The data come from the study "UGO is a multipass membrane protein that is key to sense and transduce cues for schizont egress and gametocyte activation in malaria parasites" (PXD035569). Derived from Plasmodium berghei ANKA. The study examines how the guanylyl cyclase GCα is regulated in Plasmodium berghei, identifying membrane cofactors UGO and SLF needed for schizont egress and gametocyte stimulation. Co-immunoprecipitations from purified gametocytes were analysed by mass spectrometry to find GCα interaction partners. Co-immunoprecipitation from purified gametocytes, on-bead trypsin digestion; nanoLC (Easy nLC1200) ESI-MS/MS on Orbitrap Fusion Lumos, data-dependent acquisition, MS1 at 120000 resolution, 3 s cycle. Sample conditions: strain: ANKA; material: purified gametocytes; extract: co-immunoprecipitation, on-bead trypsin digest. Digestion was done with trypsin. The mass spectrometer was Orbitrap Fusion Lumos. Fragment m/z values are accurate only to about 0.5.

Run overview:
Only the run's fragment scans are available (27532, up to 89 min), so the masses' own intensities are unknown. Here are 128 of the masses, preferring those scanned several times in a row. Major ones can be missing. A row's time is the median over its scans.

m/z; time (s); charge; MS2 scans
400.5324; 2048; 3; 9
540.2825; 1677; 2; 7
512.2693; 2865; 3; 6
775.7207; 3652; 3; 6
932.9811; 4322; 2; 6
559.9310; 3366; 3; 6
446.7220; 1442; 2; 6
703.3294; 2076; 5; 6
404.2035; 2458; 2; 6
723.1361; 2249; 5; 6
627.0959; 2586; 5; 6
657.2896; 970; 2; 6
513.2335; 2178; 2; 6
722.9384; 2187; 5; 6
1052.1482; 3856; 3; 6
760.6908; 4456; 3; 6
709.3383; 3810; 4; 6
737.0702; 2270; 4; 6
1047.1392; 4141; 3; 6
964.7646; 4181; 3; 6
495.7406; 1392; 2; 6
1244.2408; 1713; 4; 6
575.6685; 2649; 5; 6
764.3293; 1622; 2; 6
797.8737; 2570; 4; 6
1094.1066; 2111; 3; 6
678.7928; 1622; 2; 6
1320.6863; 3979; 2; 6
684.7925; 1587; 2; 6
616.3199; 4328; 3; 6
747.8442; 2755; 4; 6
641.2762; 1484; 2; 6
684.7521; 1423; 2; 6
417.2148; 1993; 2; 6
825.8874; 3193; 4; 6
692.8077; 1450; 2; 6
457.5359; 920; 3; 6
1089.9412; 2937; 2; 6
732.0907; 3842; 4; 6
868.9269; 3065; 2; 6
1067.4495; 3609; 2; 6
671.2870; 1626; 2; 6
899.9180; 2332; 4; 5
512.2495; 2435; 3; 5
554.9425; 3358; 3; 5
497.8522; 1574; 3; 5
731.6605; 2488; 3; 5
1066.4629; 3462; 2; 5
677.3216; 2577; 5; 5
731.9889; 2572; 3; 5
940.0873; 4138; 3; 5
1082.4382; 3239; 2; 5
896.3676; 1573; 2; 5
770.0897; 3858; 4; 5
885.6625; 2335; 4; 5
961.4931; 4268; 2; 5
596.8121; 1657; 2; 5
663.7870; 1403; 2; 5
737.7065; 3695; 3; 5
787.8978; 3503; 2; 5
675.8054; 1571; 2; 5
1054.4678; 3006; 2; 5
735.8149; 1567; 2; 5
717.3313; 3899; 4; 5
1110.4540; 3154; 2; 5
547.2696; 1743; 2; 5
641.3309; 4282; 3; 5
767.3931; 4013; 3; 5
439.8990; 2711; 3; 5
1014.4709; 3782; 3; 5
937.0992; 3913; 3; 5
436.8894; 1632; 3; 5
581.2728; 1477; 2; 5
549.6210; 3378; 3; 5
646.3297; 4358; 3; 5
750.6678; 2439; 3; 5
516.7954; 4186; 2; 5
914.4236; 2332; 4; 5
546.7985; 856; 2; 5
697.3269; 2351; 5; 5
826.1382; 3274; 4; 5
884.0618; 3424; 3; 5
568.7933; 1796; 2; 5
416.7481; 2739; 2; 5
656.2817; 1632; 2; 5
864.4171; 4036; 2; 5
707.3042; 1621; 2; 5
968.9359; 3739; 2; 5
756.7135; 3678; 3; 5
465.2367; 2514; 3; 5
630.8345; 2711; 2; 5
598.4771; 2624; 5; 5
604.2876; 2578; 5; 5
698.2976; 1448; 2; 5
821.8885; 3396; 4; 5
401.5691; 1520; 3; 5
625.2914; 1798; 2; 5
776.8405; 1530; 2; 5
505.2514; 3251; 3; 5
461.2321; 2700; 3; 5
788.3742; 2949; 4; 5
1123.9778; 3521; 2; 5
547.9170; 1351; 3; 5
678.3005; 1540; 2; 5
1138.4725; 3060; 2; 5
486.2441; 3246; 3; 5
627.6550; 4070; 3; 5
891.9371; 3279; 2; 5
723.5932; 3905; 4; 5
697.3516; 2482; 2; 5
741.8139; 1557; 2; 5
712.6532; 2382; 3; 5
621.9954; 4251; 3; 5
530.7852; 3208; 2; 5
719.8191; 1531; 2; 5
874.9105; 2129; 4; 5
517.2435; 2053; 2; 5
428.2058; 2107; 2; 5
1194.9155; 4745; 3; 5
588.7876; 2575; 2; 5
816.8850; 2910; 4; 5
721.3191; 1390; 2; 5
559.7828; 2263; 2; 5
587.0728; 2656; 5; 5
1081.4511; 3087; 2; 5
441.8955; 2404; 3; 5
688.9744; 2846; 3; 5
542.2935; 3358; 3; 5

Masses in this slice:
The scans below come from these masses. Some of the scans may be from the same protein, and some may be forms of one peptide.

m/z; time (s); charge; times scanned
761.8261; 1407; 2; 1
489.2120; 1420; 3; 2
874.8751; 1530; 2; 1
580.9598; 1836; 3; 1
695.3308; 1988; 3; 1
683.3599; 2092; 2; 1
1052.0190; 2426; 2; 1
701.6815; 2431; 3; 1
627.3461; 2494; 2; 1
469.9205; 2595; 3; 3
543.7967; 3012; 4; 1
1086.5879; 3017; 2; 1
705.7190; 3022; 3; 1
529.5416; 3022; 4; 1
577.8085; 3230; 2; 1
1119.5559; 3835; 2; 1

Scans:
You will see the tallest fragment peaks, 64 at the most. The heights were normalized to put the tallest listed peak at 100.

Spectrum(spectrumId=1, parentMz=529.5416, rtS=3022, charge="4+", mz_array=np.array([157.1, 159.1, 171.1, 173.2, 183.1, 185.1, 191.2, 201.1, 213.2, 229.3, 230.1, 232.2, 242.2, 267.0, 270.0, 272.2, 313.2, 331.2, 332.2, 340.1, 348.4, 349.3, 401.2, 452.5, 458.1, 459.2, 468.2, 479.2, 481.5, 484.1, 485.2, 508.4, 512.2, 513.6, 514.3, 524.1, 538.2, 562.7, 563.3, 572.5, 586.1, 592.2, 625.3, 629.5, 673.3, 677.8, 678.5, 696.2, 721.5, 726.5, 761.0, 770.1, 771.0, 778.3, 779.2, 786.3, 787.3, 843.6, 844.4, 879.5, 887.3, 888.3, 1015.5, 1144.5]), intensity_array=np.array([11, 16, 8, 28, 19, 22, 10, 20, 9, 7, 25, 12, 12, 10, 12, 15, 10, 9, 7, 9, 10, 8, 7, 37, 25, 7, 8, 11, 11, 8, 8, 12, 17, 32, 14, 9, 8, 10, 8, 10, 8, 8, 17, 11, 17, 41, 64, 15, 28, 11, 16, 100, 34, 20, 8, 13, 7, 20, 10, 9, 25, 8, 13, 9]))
What each peak is: y(2) +GR 232.2, y(4) +PE 458.1, y(5) +K 586.1, y(6) +S 673.3, y(7) +I 786.3, y(8) +T 887.3, y(9) +K 1015.5, y(9)++ 508.4, y(10) +E 1144.5, y(11)++ +I 629.5, y(12)++ +P 677.8, y(12)+++ 452.5, y(13)+++ +S 481.5, y(14)++ +P 770.1, y(14)+++ 513.6, y(15)++ +F 843.6, y(15)+++ 562.7, b(2) +VT 201.1, b(3)-H2O 270.0, y(13)++ or b(14)++ 721.5, y(4) isotope 459.2, y(7) isotope 787.3, y(8) isotope 888.3
Plausible peptides:
1) VTSAAFPSPIEKTISKPEGR (prob. 0.99)

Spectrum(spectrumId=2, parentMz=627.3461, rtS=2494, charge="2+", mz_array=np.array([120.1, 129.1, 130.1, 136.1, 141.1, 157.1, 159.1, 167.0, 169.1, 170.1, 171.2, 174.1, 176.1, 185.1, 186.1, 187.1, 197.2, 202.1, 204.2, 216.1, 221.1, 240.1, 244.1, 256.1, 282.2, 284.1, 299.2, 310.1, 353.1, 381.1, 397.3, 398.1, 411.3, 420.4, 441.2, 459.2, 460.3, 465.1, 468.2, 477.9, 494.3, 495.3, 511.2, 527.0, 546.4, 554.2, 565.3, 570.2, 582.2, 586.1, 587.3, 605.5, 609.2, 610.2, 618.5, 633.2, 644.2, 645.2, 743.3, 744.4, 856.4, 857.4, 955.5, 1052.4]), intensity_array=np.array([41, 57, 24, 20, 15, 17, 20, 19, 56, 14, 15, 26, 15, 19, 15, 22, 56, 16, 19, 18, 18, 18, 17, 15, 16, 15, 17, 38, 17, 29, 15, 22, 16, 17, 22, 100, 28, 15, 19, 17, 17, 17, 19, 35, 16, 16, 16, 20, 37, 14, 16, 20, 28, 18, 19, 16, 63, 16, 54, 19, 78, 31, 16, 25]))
What each peak is: y(2) +GK 204.2, y(5) +PGT 459.2, y(6) +Q 587.3, y(7) +G 644.2, y(8) +V 743.3, y(9) +L 856.4, y(10) +V 955.5, y(11) +P 1052.4, y(11)++ 527.0, b(2) +NS 202.1, b(3) +P 299.2, b(4) +V 398.1, b(5) +L 511.2, y(5)-H2O 441.2, b(4)-NH3 381.1, a(2) 174.1, y(6)-NH3 or y(12)++ 570.2, p-H2O++ 618.5, y(5) isotope 460.3, y(7) isotope 645.2, y(8) isotope 744.4, y(9) isotope 857.4
Plausible peptides:
1) NSPVLVGQPGTGK (prob. 0.99)

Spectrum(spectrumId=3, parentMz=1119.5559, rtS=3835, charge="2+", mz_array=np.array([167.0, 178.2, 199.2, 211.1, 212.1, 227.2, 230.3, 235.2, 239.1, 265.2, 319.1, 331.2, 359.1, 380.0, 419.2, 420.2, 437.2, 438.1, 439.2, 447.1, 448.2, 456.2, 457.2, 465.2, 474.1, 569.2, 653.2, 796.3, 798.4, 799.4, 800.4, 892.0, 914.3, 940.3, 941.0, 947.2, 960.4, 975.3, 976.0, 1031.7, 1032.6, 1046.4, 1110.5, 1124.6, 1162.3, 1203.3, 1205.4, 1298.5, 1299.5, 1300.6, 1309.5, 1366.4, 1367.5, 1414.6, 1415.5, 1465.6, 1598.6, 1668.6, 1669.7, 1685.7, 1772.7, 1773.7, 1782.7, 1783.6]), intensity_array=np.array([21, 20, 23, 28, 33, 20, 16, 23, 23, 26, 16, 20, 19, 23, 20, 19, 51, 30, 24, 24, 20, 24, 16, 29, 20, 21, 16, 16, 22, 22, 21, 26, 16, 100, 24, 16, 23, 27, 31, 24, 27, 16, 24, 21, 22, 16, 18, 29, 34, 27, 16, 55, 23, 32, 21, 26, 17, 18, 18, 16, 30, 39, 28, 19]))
What each peak is: y(4) 474.1, y(9) 960.4, y(11) +SD 1162.3, y(12) +F 1309.5, y(13) +G 1366.4, y(14) +V 1465.6, y(16) +GY 1685.7, y(17) +P 1782.7, y(17)++ 892.0, y(18)++ +P 940.3, b(4) 359.1, b(5) +P 456.2, y(7)-H2O 798.4, y(16)-NH3 1668.6, a(4) 331.2, p-H2O++ 1110.5, y(13) isotope 1367.5, y(16)-NH3 isotope 1669.7, y(17) isotope 1783.6
Plausible peptides:
1) ITGSPPGYVGFSDSGQLTEAVR (prob. 0.90)

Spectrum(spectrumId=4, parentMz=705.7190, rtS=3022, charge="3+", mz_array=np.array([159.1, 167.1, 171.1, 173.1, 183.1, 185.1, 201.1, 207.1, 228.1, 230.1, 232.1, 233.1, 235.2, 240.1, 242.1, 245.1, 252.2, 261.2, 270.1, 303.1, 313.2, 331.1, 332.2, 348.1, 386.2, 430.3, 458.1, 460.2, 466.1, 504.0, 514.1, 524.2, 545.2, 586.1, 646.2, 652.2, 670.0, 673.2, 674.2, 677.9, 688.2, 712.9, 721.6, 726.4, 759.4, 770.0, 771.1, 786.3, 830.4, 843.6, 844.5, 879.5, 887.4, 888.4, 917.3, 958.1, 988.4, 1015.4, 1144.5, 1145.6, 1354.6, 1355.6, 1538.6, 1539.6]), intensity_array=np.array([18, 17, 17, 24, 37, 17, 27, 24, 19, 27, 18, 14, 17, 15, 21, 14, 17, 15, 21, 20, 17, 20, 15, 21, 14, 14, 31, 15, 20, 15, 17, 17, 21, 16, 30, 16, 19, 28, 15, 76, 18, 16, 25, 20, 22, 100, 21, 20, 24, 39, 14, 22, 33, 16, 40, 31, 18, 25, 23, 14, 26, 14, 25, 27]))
Same neutral mass as scan 1, at another charge and at about the same time. Recurring here: scan 1's y(6), y(7), y(8), y(9), y(10), y(12)++, y(14)++ and y(15)++.
What each peak is: y(2) +GR 232.1, y(4) +PE 458.1, y(5) +K 586.1, y(6) +S 673.2, y(7) +I 786.3, y(8) +T 887.4, y(9) +K 1015.4, y(10) +E 1144.5, y(12) +PI 1354.6, y(12)++ 677.9, y(14) +PS 1538.6, y(14)++ 770.0, y(15)++ +F 843.6, y(18)++ +SAA 958.1, b(3)-H2O 270.1, a(4) 331.1, a(7) 646.2, a(9) 830.4, y(13)++ or b(14)++ 721.6, y(8) isotope 888.4, y(10) isotope 1145.6, y(12) isotope 1355.6, y(14) isotope 1539.6
Plausible peptides:
1) VTSAAFPSPIEKTISKPEGR (prob. 0.99)

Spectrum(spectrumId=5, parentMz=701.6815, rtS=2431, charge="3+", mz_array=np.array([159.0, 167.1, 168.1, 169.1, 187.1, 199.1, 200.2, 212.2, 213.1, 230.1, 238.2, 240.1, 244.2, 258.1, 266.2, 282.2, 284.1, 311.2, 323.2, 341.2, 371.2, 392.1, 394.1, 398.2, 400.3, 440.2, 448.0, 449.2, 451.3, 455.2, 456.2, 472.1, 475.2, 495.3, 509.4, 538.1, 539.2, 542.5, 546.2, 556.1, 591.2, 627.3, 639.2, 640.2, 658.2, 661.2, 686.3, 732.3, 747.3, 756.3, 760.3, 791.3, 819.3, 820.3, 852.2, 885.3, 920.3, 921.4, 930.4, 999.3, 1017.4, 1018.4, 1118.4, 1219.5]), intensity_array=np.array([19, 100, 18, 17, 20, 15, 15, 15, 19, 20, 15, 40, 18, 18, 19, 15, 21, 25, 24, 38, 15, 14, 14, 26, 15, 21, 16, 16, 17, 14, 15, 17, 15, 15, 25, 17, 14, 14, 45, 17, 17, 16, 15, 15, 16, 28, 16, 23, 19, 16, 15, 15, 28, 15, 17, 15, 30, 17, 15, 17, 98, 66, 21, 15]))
What each peak is: y(4) 475.2, y(4)++ 238.2, y(5) +A 546.2, y(6) +D 661.2, y(7) +A 732.3, y(8) +S 819.3, y(9) +T 920.3, y(10) +P 1017.4, y(10)++ 509.4, y(11) +T 1118.4, y(12) +T 1219.5, b(3) +GVT 258.1, b(16)++ 686.3, b(3)-H2O 240.1, a(3) 230.1, y(8) isotope 820.3, y(9) isotope 921.4, y(10) isotope 1018.4
Plausible peptides:
1) GVTASASPAAATTPTSADAATQR (prob. 0.90)

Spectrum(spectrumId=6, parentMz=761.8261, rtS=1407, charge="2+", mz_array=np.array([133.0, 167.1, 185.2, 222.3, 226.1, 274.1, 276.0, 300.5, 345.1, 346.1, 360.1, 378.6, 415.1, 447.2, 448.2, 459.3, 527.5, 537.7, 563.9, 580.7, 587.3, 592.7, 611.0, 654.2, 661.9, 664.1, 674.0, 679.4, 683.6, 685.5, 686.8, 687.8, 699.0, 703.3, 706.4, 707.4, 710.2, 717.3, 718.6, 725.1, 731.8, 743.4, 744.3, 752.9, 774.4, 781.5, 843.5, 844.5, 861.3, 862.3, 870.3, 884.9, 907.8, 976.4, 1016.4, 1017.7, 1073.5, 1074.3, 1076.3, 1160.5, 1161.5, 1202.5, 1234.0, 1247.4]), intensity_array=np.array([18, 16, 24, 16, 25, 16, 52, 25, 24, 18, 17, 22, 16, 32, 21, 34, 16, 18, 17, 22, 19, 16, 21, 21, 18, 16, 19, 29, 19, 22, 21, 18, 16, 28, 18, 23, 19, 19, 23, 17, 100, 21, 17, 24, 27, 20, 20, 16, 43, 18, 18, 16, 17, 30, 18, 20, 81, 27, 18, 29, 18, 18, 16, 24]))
What each peak is: no assignments
Plausible peptides: no confident match

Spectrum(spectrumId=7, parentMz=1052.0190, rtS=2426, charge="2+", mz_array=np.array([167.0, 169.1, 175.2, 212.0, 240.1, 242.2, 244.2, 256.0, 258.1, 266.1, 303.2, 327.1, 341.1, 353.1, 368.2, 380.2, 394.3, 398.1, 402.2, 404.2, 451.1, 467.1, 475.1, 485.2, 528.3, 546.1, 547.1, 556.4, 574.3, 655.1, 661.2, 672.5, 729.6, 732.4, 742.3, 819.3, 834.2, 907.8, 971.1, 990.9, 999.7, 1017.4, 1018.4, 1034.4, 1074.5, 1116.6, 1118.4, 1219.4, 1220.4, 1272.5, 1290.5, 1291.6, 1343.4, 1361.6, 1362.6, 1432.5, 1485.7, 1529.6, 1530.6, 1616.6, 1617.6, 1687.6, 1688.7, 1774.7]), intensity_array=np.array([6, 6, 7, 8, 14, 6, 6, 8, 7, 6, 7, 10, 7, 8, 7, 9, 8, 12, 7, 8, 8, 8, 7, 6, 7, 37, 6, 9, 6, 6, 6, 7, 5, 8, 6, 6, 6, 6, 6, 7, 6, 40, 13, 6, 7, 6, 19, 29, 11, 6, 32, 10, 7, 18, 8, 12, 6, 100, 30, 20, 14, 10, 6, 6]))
Same neutral mass as scan 5, at another charge and at about the same time. Shared peaks include that scan's y(4), y(5), y(6), y(7), y(8), y(10), y(11) and y(12).
What each peak is: y(2) +QR 303.2, y(3) +T 404.2, y(4) +A 475.1, y(5) +A 546.1, y(6) +D 661.2, y(7) +A 732.4, y(8) +S 819.3, y(10) +PT 1017.4, y(11) +T 1118.4, y(12) +T 1219.4, y(13) +A 1290.5, y(14) +A 1361.6, y(15) +A 1432.5, y(16) +P 1529.6, y(17) +S 1616.6, y(18) +A 1687.6, y(19) +S 1774.7, b(3) +GVT 258.1, b(7) 574.3, b(9) +PA 742.3, y(5)-H2O 528.3, y(13)-H2O 1272.5, b(3)-H2O 240.1, b(5)-H2O 398.1, y(5) isotope 547.1, y(10) isotope 1018.4, y(12) isotope 1220.4, y(13) isotope 1291.6, y(14) isotope 1362.6, y(16) isotope 1530.6, y(17) isotope 1617.6, y(18) isotope 1688.7
Plausible peptides:
1) GVTASASPAAATTPTSADAATQR (prob. 0.99)

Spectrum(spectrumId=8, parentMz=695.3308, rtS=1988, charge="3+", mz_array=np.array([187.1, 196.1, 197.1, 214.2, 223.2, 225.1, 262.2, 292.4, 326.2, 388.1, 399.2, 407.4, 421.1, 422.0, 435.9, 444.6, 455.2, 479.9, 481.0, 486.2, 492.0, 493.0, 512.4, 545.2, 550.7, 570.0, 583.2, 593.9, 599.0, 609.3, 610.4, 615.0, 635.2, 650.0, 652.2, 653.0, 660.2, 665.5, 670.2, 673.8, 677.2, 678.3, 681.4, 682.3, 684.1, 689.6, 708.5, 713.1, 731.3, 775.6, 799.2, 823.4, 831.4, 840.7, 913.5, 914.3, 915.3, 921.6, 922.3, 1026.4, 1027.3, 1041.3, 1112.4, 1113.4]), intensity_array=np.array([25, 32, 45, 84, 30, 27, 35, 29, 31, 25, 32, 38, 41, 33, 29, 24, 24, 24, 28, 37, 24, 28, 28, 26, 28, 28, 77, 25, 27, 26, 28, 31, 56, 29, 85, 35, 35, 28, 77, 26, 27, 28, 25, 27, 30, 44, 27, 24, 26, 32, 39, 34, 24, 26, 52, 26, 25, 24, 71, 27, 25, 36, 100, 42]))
What each peak is: y(2) +SR 262.2, y(3) +H 399.2, y(4) +S 486.2, y(5) +P 583.2, y(6) +S 670.2, y(7) +E 799.2, y(8) +N 913.5, y(9) +Q 1041.3, y(10) +A 1112.4, y(12)++ +HI 682.3, y(12)+++ 455.2, y(14)++ +TS 775.6, y(15)++ +E 840.7, y(16)++ +Y 922.3, y(16)+++ 615.0, b(5) 635.2, b(2)-NH3 225.1, b(3)-NH3 388.1, a(2) 214.2, y(15)-H2O++ or a(7) 831.4, p-H2O+++ 689.6, y(8) isotope 914.3, y(10) isotope 1113.4
Plausible peptides:
1) QLYETSHIAQNESPSHSR (prob. 0.99)

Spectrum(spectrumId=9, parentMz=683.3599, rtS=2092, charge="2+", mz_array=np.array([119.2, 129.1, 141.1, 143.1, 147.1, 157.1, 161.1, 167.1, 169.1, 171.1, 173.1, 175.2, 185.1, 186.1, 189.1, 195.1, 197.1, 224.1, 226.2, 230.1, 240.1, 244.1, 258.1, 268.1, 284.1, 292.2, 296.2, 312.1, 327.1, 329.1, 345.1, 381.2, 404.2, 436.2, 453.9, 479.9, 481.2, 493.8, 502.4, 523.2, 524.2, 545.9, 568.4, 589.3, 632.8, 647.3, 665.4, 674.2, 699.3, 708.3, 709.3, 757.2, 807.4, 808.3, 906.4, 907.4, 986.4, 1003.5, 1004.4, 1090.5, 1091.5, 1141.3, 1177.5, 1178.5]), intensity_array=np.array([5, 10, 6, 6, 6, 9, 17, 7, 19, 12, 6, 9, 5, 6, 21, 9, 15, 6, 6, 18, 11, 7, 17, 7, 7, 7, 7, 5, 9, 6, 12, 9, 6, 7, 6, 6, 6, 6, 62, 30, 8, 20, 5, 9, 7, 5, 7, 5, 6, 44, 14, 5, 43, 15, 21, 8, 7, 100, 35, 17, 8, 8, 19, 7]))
What each peak is: y(1) +R 175.2, y(3) +FN 436.2, y(4) +S 523.2, y(5) +K(cam) 708.3, y(6) +V 807.4, y(6)++ 404.2, y(7) +V 906.4, y(7)++ 453.9, y(8) +P 1003.5, y(8)++ 502.4, y(9) +S 1090.5, y(9)++ 545.9, y(10) +S 1177.5, y(10)++ 589.3, y(11)++ +S 632.8, b(2) +TS 189.1, y(1)-H2O 157.1, b(2)-H2O 171.1, b(3)-H2O 258.1, b(4)-H2O 345.1, a(2) 161.1, y(4) isotope 524.2, y(5) isotope 709.3, y(6) isotope 808.3, y(7) isotope 907.4, y(8) isotope 1004.4, y(9) isotope 1091.5, y(10) isotope 1178.5
Plausible peptides:
1) TSSSPVVK(cam)SFNR (prob. 0.90)

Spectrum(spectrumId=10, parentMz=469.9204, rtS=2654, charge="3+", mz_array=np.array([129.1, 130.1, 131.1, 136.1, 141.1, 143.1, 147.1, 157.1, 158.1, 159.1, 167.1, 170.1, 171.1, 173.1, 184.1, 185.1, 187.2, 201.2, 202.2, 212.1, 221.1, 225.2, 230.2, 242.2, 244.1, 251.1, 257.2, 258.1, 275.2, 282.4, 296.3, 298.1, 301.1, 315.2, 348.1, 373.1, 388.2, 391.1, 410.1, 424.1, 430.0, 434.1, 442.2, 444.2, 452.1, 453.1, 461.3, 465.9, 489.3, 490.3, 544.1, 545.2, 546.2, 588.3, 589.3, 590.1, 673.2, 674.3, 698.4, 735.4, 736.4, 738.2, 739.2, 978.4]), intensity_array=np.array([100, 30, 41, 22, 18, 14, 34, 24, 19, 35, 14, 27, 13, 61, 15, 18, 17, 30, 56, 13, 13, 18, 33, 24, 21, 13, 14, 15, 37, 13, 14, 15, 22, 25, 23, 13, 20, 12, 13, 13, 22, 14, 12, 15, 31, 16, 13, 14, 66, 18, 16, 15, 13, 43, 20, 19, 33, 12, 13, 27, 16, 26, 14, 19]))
What each peak is: y(1) +K 147.1, y(8)++ 489.3, b(2) +QT 230.2, b(5) +SNI 544.1, y(1)-H2O 129.1, y(2)-H2O 242.2, b(2)-H2O 212.1, a(2) 202.2
Plausible peptides:
1) QTSNISM(ox)NRVIK picked at isotope +1 (prob. 0.85)

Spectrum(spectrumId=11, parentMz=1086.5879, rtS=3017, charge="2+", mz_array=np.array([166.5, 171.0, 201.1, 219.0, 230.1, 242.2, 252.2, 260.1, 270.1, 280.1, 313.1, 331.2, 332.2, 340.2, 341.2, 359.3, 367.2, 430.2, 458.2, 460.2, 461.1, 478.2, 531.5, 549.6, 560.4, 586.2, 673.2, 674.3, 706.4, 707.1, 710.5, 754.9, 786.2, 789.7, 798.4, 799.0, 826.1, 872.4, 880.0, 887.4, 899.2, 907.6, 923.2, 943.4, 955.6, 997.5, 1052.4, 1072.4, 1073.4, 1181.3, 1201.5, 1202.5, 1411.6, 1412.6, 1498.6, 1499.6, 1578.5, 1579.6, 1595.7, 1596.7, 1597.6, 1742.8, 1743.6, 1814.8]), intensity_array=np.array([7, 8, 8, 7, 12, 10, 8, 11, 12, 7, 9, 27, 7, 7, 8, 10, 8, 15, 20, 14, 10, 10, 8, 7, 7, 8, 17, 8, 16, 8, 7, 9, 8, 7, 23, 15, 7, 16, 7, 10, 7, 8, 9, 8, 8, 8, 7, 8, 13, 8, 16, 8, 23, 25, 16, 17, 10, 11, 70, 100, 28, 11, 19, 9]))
Against scan 1, this peptide measures about 57.02 Da heavier. Shared peaks include scan 1's b(2), y(4), y(5), y(6), y(7) and y(8). Moved by the same mass, divided by the ion's charge: scan 1's y(9) to 1072.4, y(10) to 1201.5, y(12)++ to 706.4, y(14)++ to 798.4.
What each peak is: y(4) 458.2, y(5) +K 586.2, y(6) +S 673.2, y(7) +I 786.2, y(8) +T 887.4, y(9) +K(cam) 1072.4, y(10) +E 1201.5, y(12) +PI 1411.6, y(12)++ 706.4, y(13) +S 1498.6, y(14) +P 1595.7, y(14)++ 798.4, y(15) +F 1742.8, y(16)++ +A 907.6, b(2) +VT 201.1, b(5) +SAA 430.2, b(14) 1499.6, a(3) 260.1, y(10) isotope 1202.5, y(12) isotope 1412.6
Plausible peptides:
1) VTSAAFPSPIEK(cam)TISKPEGR (prob. 0.65)
2) VTSAAFPSPIE(cam)KTISKPEGR (prob. 0.25)
The fragments leave the site open.

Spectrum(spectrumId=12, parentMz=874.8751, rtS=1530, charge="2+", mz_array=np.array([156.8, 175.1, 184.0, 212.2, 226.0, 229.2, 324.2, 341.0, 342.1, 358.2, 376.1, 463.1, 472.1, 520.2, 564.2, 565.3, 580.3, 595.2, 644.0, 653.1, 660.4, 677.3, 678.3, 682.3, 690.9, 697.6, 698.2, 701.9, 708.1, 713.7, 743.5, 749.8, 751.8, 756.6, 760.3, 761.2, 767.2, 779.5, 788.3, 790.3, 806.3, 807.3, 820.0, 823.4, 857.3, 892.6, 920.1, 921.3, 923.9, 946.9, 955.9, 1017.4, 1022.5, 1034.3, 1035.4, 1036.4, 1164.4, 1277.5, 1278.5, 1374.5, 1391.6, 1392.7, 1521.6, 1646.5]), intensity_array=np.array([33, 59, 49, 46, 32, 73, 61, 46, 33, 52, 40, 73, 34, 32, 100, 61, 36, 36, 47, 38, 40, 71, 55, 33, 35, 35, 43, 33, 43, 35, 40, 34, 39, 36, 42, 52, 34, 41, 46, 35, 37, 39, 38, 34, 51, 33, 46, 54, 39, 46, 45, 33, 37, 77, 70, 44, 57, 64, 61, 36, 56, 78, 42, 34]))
What each peak is: y(1) +R 175.1, y(3) +SN 376.1, y(4) +S 463.1, y(5) +T 564.2, y(6) +I 677.3, y(7) +E 806.3, y(8) +N 920.1, y(9) +N 1034.3, y(11) +NE 1277.5, y(12) +N 1391.6, b(2) +NN 229.2, b(3) +E 358.2, b(4) +N 472.1, b(3)-NH3 341.0, b(6)-NH3 698.2, y(11) isotope 1278.5
Plausible peptides:
1) NNENNENNEITSSNR (prob. 0.99)

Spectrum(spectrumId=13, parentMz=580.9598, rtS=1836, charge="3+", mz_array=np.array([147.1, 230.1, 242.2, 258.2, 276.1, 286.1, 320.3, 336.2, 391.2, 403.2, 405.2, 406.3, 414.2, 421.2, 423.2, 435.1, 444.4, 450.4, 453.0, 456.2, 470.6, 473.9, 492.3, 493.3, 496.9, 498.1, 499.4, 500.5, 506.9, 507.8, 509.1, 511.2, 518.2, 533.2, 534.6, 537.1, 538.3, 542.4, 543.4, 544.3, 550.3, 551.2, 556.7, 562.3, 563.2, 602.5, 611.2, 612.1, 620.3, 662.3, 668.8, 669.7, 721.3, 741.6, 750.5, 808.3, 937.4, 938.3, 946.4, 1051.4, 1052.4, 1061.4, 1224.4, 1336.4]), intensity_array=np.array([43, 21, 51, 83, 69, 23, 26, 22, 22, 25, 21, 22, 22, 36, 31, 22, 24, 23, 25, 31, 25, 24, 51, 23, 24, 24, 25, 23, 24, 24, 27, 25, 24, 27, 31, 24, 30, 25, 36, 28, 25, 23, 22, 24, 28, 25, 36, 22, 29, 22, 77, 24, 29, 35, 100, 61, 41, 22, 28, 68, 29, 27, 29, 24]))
What each peak is: y(1) +K 147.1, y(2) +E 276.1, y(3) +D 391.2, y(4) +T 492.3, y(5) +K 620.3, y(6) +T 721.3, y(7) +S 808.3, y(8) +E 937.4, y(9) +N 1051.4, y(11)++ +GI 611.2, y(12) +N(deam) 1336.4, y(12)++ 668.8, y(13)++ +Y 750.5, y(14)+++ +K 543.4, b(2) +IK 242.2, b(3) +Y 405.2, b(7)++ 403.2, b(9)++ +ES 511.2, a(6) 662.3, y(4) isotope 493.3, y(8) isotope 938.3, y(9) isotope 1052.4
Plausible peptides:
1) IKYN(deam)GINESTKTDEK (prob. 0.95)

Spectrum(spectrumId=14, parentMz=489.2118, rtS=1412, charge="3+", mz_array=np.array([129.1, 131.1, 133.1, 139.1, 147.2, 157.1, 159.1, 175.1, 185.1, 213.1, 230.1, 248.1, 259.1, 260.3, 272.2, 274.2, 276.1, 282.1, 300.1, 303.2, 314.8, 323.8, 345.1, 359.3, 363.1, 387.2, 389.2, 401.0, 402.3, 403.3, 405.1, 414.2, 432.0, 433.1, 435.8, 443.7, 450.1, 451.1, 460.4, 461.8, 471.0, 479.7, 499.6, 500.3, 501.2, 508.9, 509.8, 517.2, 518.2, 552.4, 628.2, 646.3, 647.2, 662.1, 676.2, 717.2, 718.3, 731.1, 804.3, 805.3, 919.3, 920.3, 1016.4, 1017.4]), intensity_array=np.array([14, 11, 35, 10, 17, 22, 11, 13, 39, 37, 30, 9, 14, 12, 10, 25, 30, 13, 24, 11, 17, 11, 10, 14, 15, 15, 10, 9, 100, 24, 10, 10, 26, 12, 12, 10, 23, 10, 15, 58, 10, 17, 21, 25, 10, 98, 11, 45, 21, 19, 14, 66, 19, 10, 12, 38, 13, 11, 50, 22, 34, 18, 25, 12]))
What each peak is: y(1) +K 147.2, y(2) +R 303.2, y(3) +V 402.3, y(4) +D 517.2, y(5) +E 646.3, y(5)++ 323.8, y(6) +A 717.2, y(6)++ 359.3, y(7) +S 804.3, y(8) +D 919.3, y(8)++ 460.4, y(9) +P 1016.4, y(9)++ 508.9, y(10)++ +S 552.4, b(2) +C(cam)D 276.1, b(3) +S 363.1, b(4) +S 450.1, b(6) +PD 662.1, y(5)-H2O 628.2, b(3)-H2O 345.1, b(4)-H2O 432.0, a(1) 133.1, a(2) 248.1, y(3) isotope 403.3, b(4) isotope 451.1, y(5) isotope 647.2, y(6) isotope 718.3, y(7) isotope 805.3, y(8) isotope 920.3, y(9) isotope 1017.4
Plausible peptides:
1) C(cam)DSSPDSAEDVRK (prob. 0.99)

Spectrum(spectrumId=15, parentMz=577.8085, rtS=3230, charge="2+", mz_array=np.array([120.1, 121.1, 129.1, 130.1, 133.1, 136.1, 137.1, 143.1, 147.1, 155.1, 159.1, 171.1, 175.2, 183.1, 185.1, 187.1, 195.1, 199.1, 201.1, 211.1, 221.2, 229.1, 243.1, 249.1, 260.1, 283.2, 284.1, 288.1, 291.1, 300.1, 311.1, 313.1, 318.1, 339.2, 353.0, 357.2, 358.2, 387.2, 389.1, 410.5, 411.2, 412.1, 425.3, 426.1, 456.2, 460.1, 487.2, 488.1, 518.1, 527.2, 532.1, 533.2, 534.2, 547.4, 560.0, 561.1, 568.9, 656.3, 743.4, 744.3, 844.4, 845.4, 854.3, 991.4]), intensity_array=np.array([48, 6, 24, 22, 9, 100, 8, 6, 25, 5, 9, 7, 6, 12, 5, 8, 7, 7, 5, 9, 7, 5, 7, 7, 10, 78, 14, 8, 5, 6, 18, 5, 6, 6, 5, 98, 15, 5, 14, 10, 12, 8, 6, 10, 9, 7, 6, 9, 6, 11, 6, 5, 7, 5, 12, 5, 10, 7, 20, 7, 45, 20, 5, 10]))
What each peak is: y(1) +K 147.1, y(2) +L 260.1, y(3) +P 357.2, y(4) +V 456.2, y(5) +A 527.2, y(6) +E 656.3, y(7) +S 743.4, y(8) +T 844.4, y(9) +F 991.4, b(2) +YF 311.1, b(3) +T 412.1, y(1)-H2O 129.1, y(2)-NH3 243.1, y(3)-H2O 339.2, a(2) 283.2, p-H2O++ 568.9, F immonium 120.1, y(3) isotope 358.2, y(7) isotope 744.3, y(8) isotope 845.4
Plausible peptides:
1) YFTSEAVPLK (prob. 0.99)

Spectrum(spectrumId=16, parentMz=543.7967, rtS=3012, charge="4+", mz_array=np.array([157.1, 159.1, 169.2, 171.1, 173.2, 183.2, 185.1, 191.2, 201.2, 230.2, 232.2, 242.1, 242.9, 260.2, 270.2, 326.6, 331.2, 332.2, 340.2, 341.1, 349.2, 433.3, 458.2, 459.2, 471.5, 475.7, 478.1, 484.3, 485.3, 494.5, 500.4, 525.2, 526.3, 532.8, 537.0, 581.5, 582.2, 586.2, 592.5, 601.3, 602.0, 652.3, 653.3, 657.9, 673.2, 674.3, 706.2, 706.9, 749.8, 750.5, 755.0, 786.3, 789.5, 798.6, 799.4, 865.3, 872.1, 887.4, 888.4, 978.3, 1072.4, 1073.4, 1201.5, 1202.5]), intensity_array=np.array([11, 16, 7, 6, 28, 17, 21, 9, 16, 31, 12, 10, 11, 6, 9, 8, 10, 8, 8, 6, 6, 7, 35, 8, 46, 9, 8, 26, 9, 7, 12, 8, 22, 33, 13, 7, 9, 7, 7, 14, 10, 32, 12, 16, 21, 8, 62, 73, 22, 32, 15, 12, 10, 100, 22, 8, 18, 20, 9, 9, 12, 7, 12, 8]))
Against scan 1, the neutral mass is about 57.02 Da heavier. Recurring here: that scan's b(2), y(2), y(4), y(5), y(6), y(7) and y(8). Moved by the same mass, divided by the ion's charge: scan 1's y(9) to 1072.4, y(9)++ to 537.0, y(10) to 1201.5, y(11)++ to 657.9, y(12)++ to 706.2.
What each peak is: y(2) +GR 232.2, y(4) +PE 458.2, y(5) +K 586.2, y(6) +S 673.2, y(7) +I 786.3, y(8) +T 887.4, y(9) +K(cam) 1072.4, y(9)++ 537.0, y(10) +E 1201.5, y(10)++ 601.3, y(11)++ +I 657.9, y(12)++ +P 706.2, y(12)+++ 471.5, y(13)++ +S 749.8, y(13)+++ 500.4, y(14)++ +P 798.6, y(14)+++ 532.8, y(15)++ +F 872.1, b(2) +VT 201.2, y(1)-H2O 157.1, y(10)-H2O++ 592.5, y(14)-H2O++ 789.5, b(2)-H2O 183.2, b(3)-H2O 270.2, a(2) 173.2, a(3) 260.2, a(4) 331.2, y(4) isotope 459.2, y(8) isotope 888.4, y(9) isotope 1073.4, y(10) isotope 1202.5
Plausible peptides:
1) VTSAAFPSPIEK(cam)TISKPEGR (prob. 0.75)
2) VTSAAFPSPIE(cam)KTISKPEGR (prob. 0.15)
The fragments leave the site open.

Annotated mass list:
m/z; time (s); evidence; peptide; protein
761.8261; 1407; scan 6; unknown; -
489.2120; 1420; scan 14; C(cam)DSSPDSAEDVRK; AHSG of Bos taurus, a contaminant
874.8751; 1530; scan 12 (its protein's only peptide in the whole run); NNENNENNEITSSNR; Cleft-like protein 1 (A0A509AR86) (rests on one peptide)
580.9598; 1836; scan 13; IKYN(deam)GINESTKTDEK; Tryptophan-rich protein (A0A509AI62)
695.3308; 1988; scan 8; QLYETSHIAQNESPSHSR; Tryptophan-rich protein (A0A509AJ75)
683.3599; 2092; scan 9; TSSSPVVK(cam)SFNR; -
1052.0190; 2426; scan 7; GVTASASPAAATTPTSADAATQR; Merozoite surface protein 1 (A0A509ALB2)
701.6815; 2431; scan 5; GVTASASPAAATTPTSADAATQR; Merozoite surface protein 1 (A0A509ALB2)
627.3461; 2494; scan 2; NSPVLVGQPGTGK; Heat shock protein 101 (A0A509AK00)
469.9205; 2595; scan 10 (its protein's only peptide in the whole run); QTSNISM(ox)NRVIK picked at isotope +1; Sperm-specific protein Don juan (A0A509AJS8) (rests on one peptide)
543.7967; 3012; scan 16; VTSAAFPSPIEK(cam)TISKPEGR (site uncertain); -
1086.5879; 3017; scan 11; VTSAAFPSPIEK(cam)TISKPEGR (site uncertain); -
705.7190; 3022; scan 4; VTSAAFPSPIEKTISKPEGR; -
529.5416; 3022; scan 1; VTSAAFPSPIEKTISKPEGR; -
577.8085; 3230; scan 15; YFTSEAVPLK; Merozoite surface protein 1 (A0A509ALB2)
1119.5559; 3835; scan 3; ITGSPPGYVGFSDSGQLTEAVR; Heat shock protein 101 (A0A509AK00)

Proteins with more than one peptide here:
- Scans 2 and 3: 2 peptides of Heat shock protein 101 (PBANKA_0931200, A0A509AK00). These scans cover residues 230-242 and 680-701 of its 907 residues.
- Scans 5, 7 and 15: 2 peptides of Merozoite surface protein 1 (PBANKA_0831000, A0A509ALB2). These scans cover residues 1240-1249 and 1338-1360 of its 1791 residues.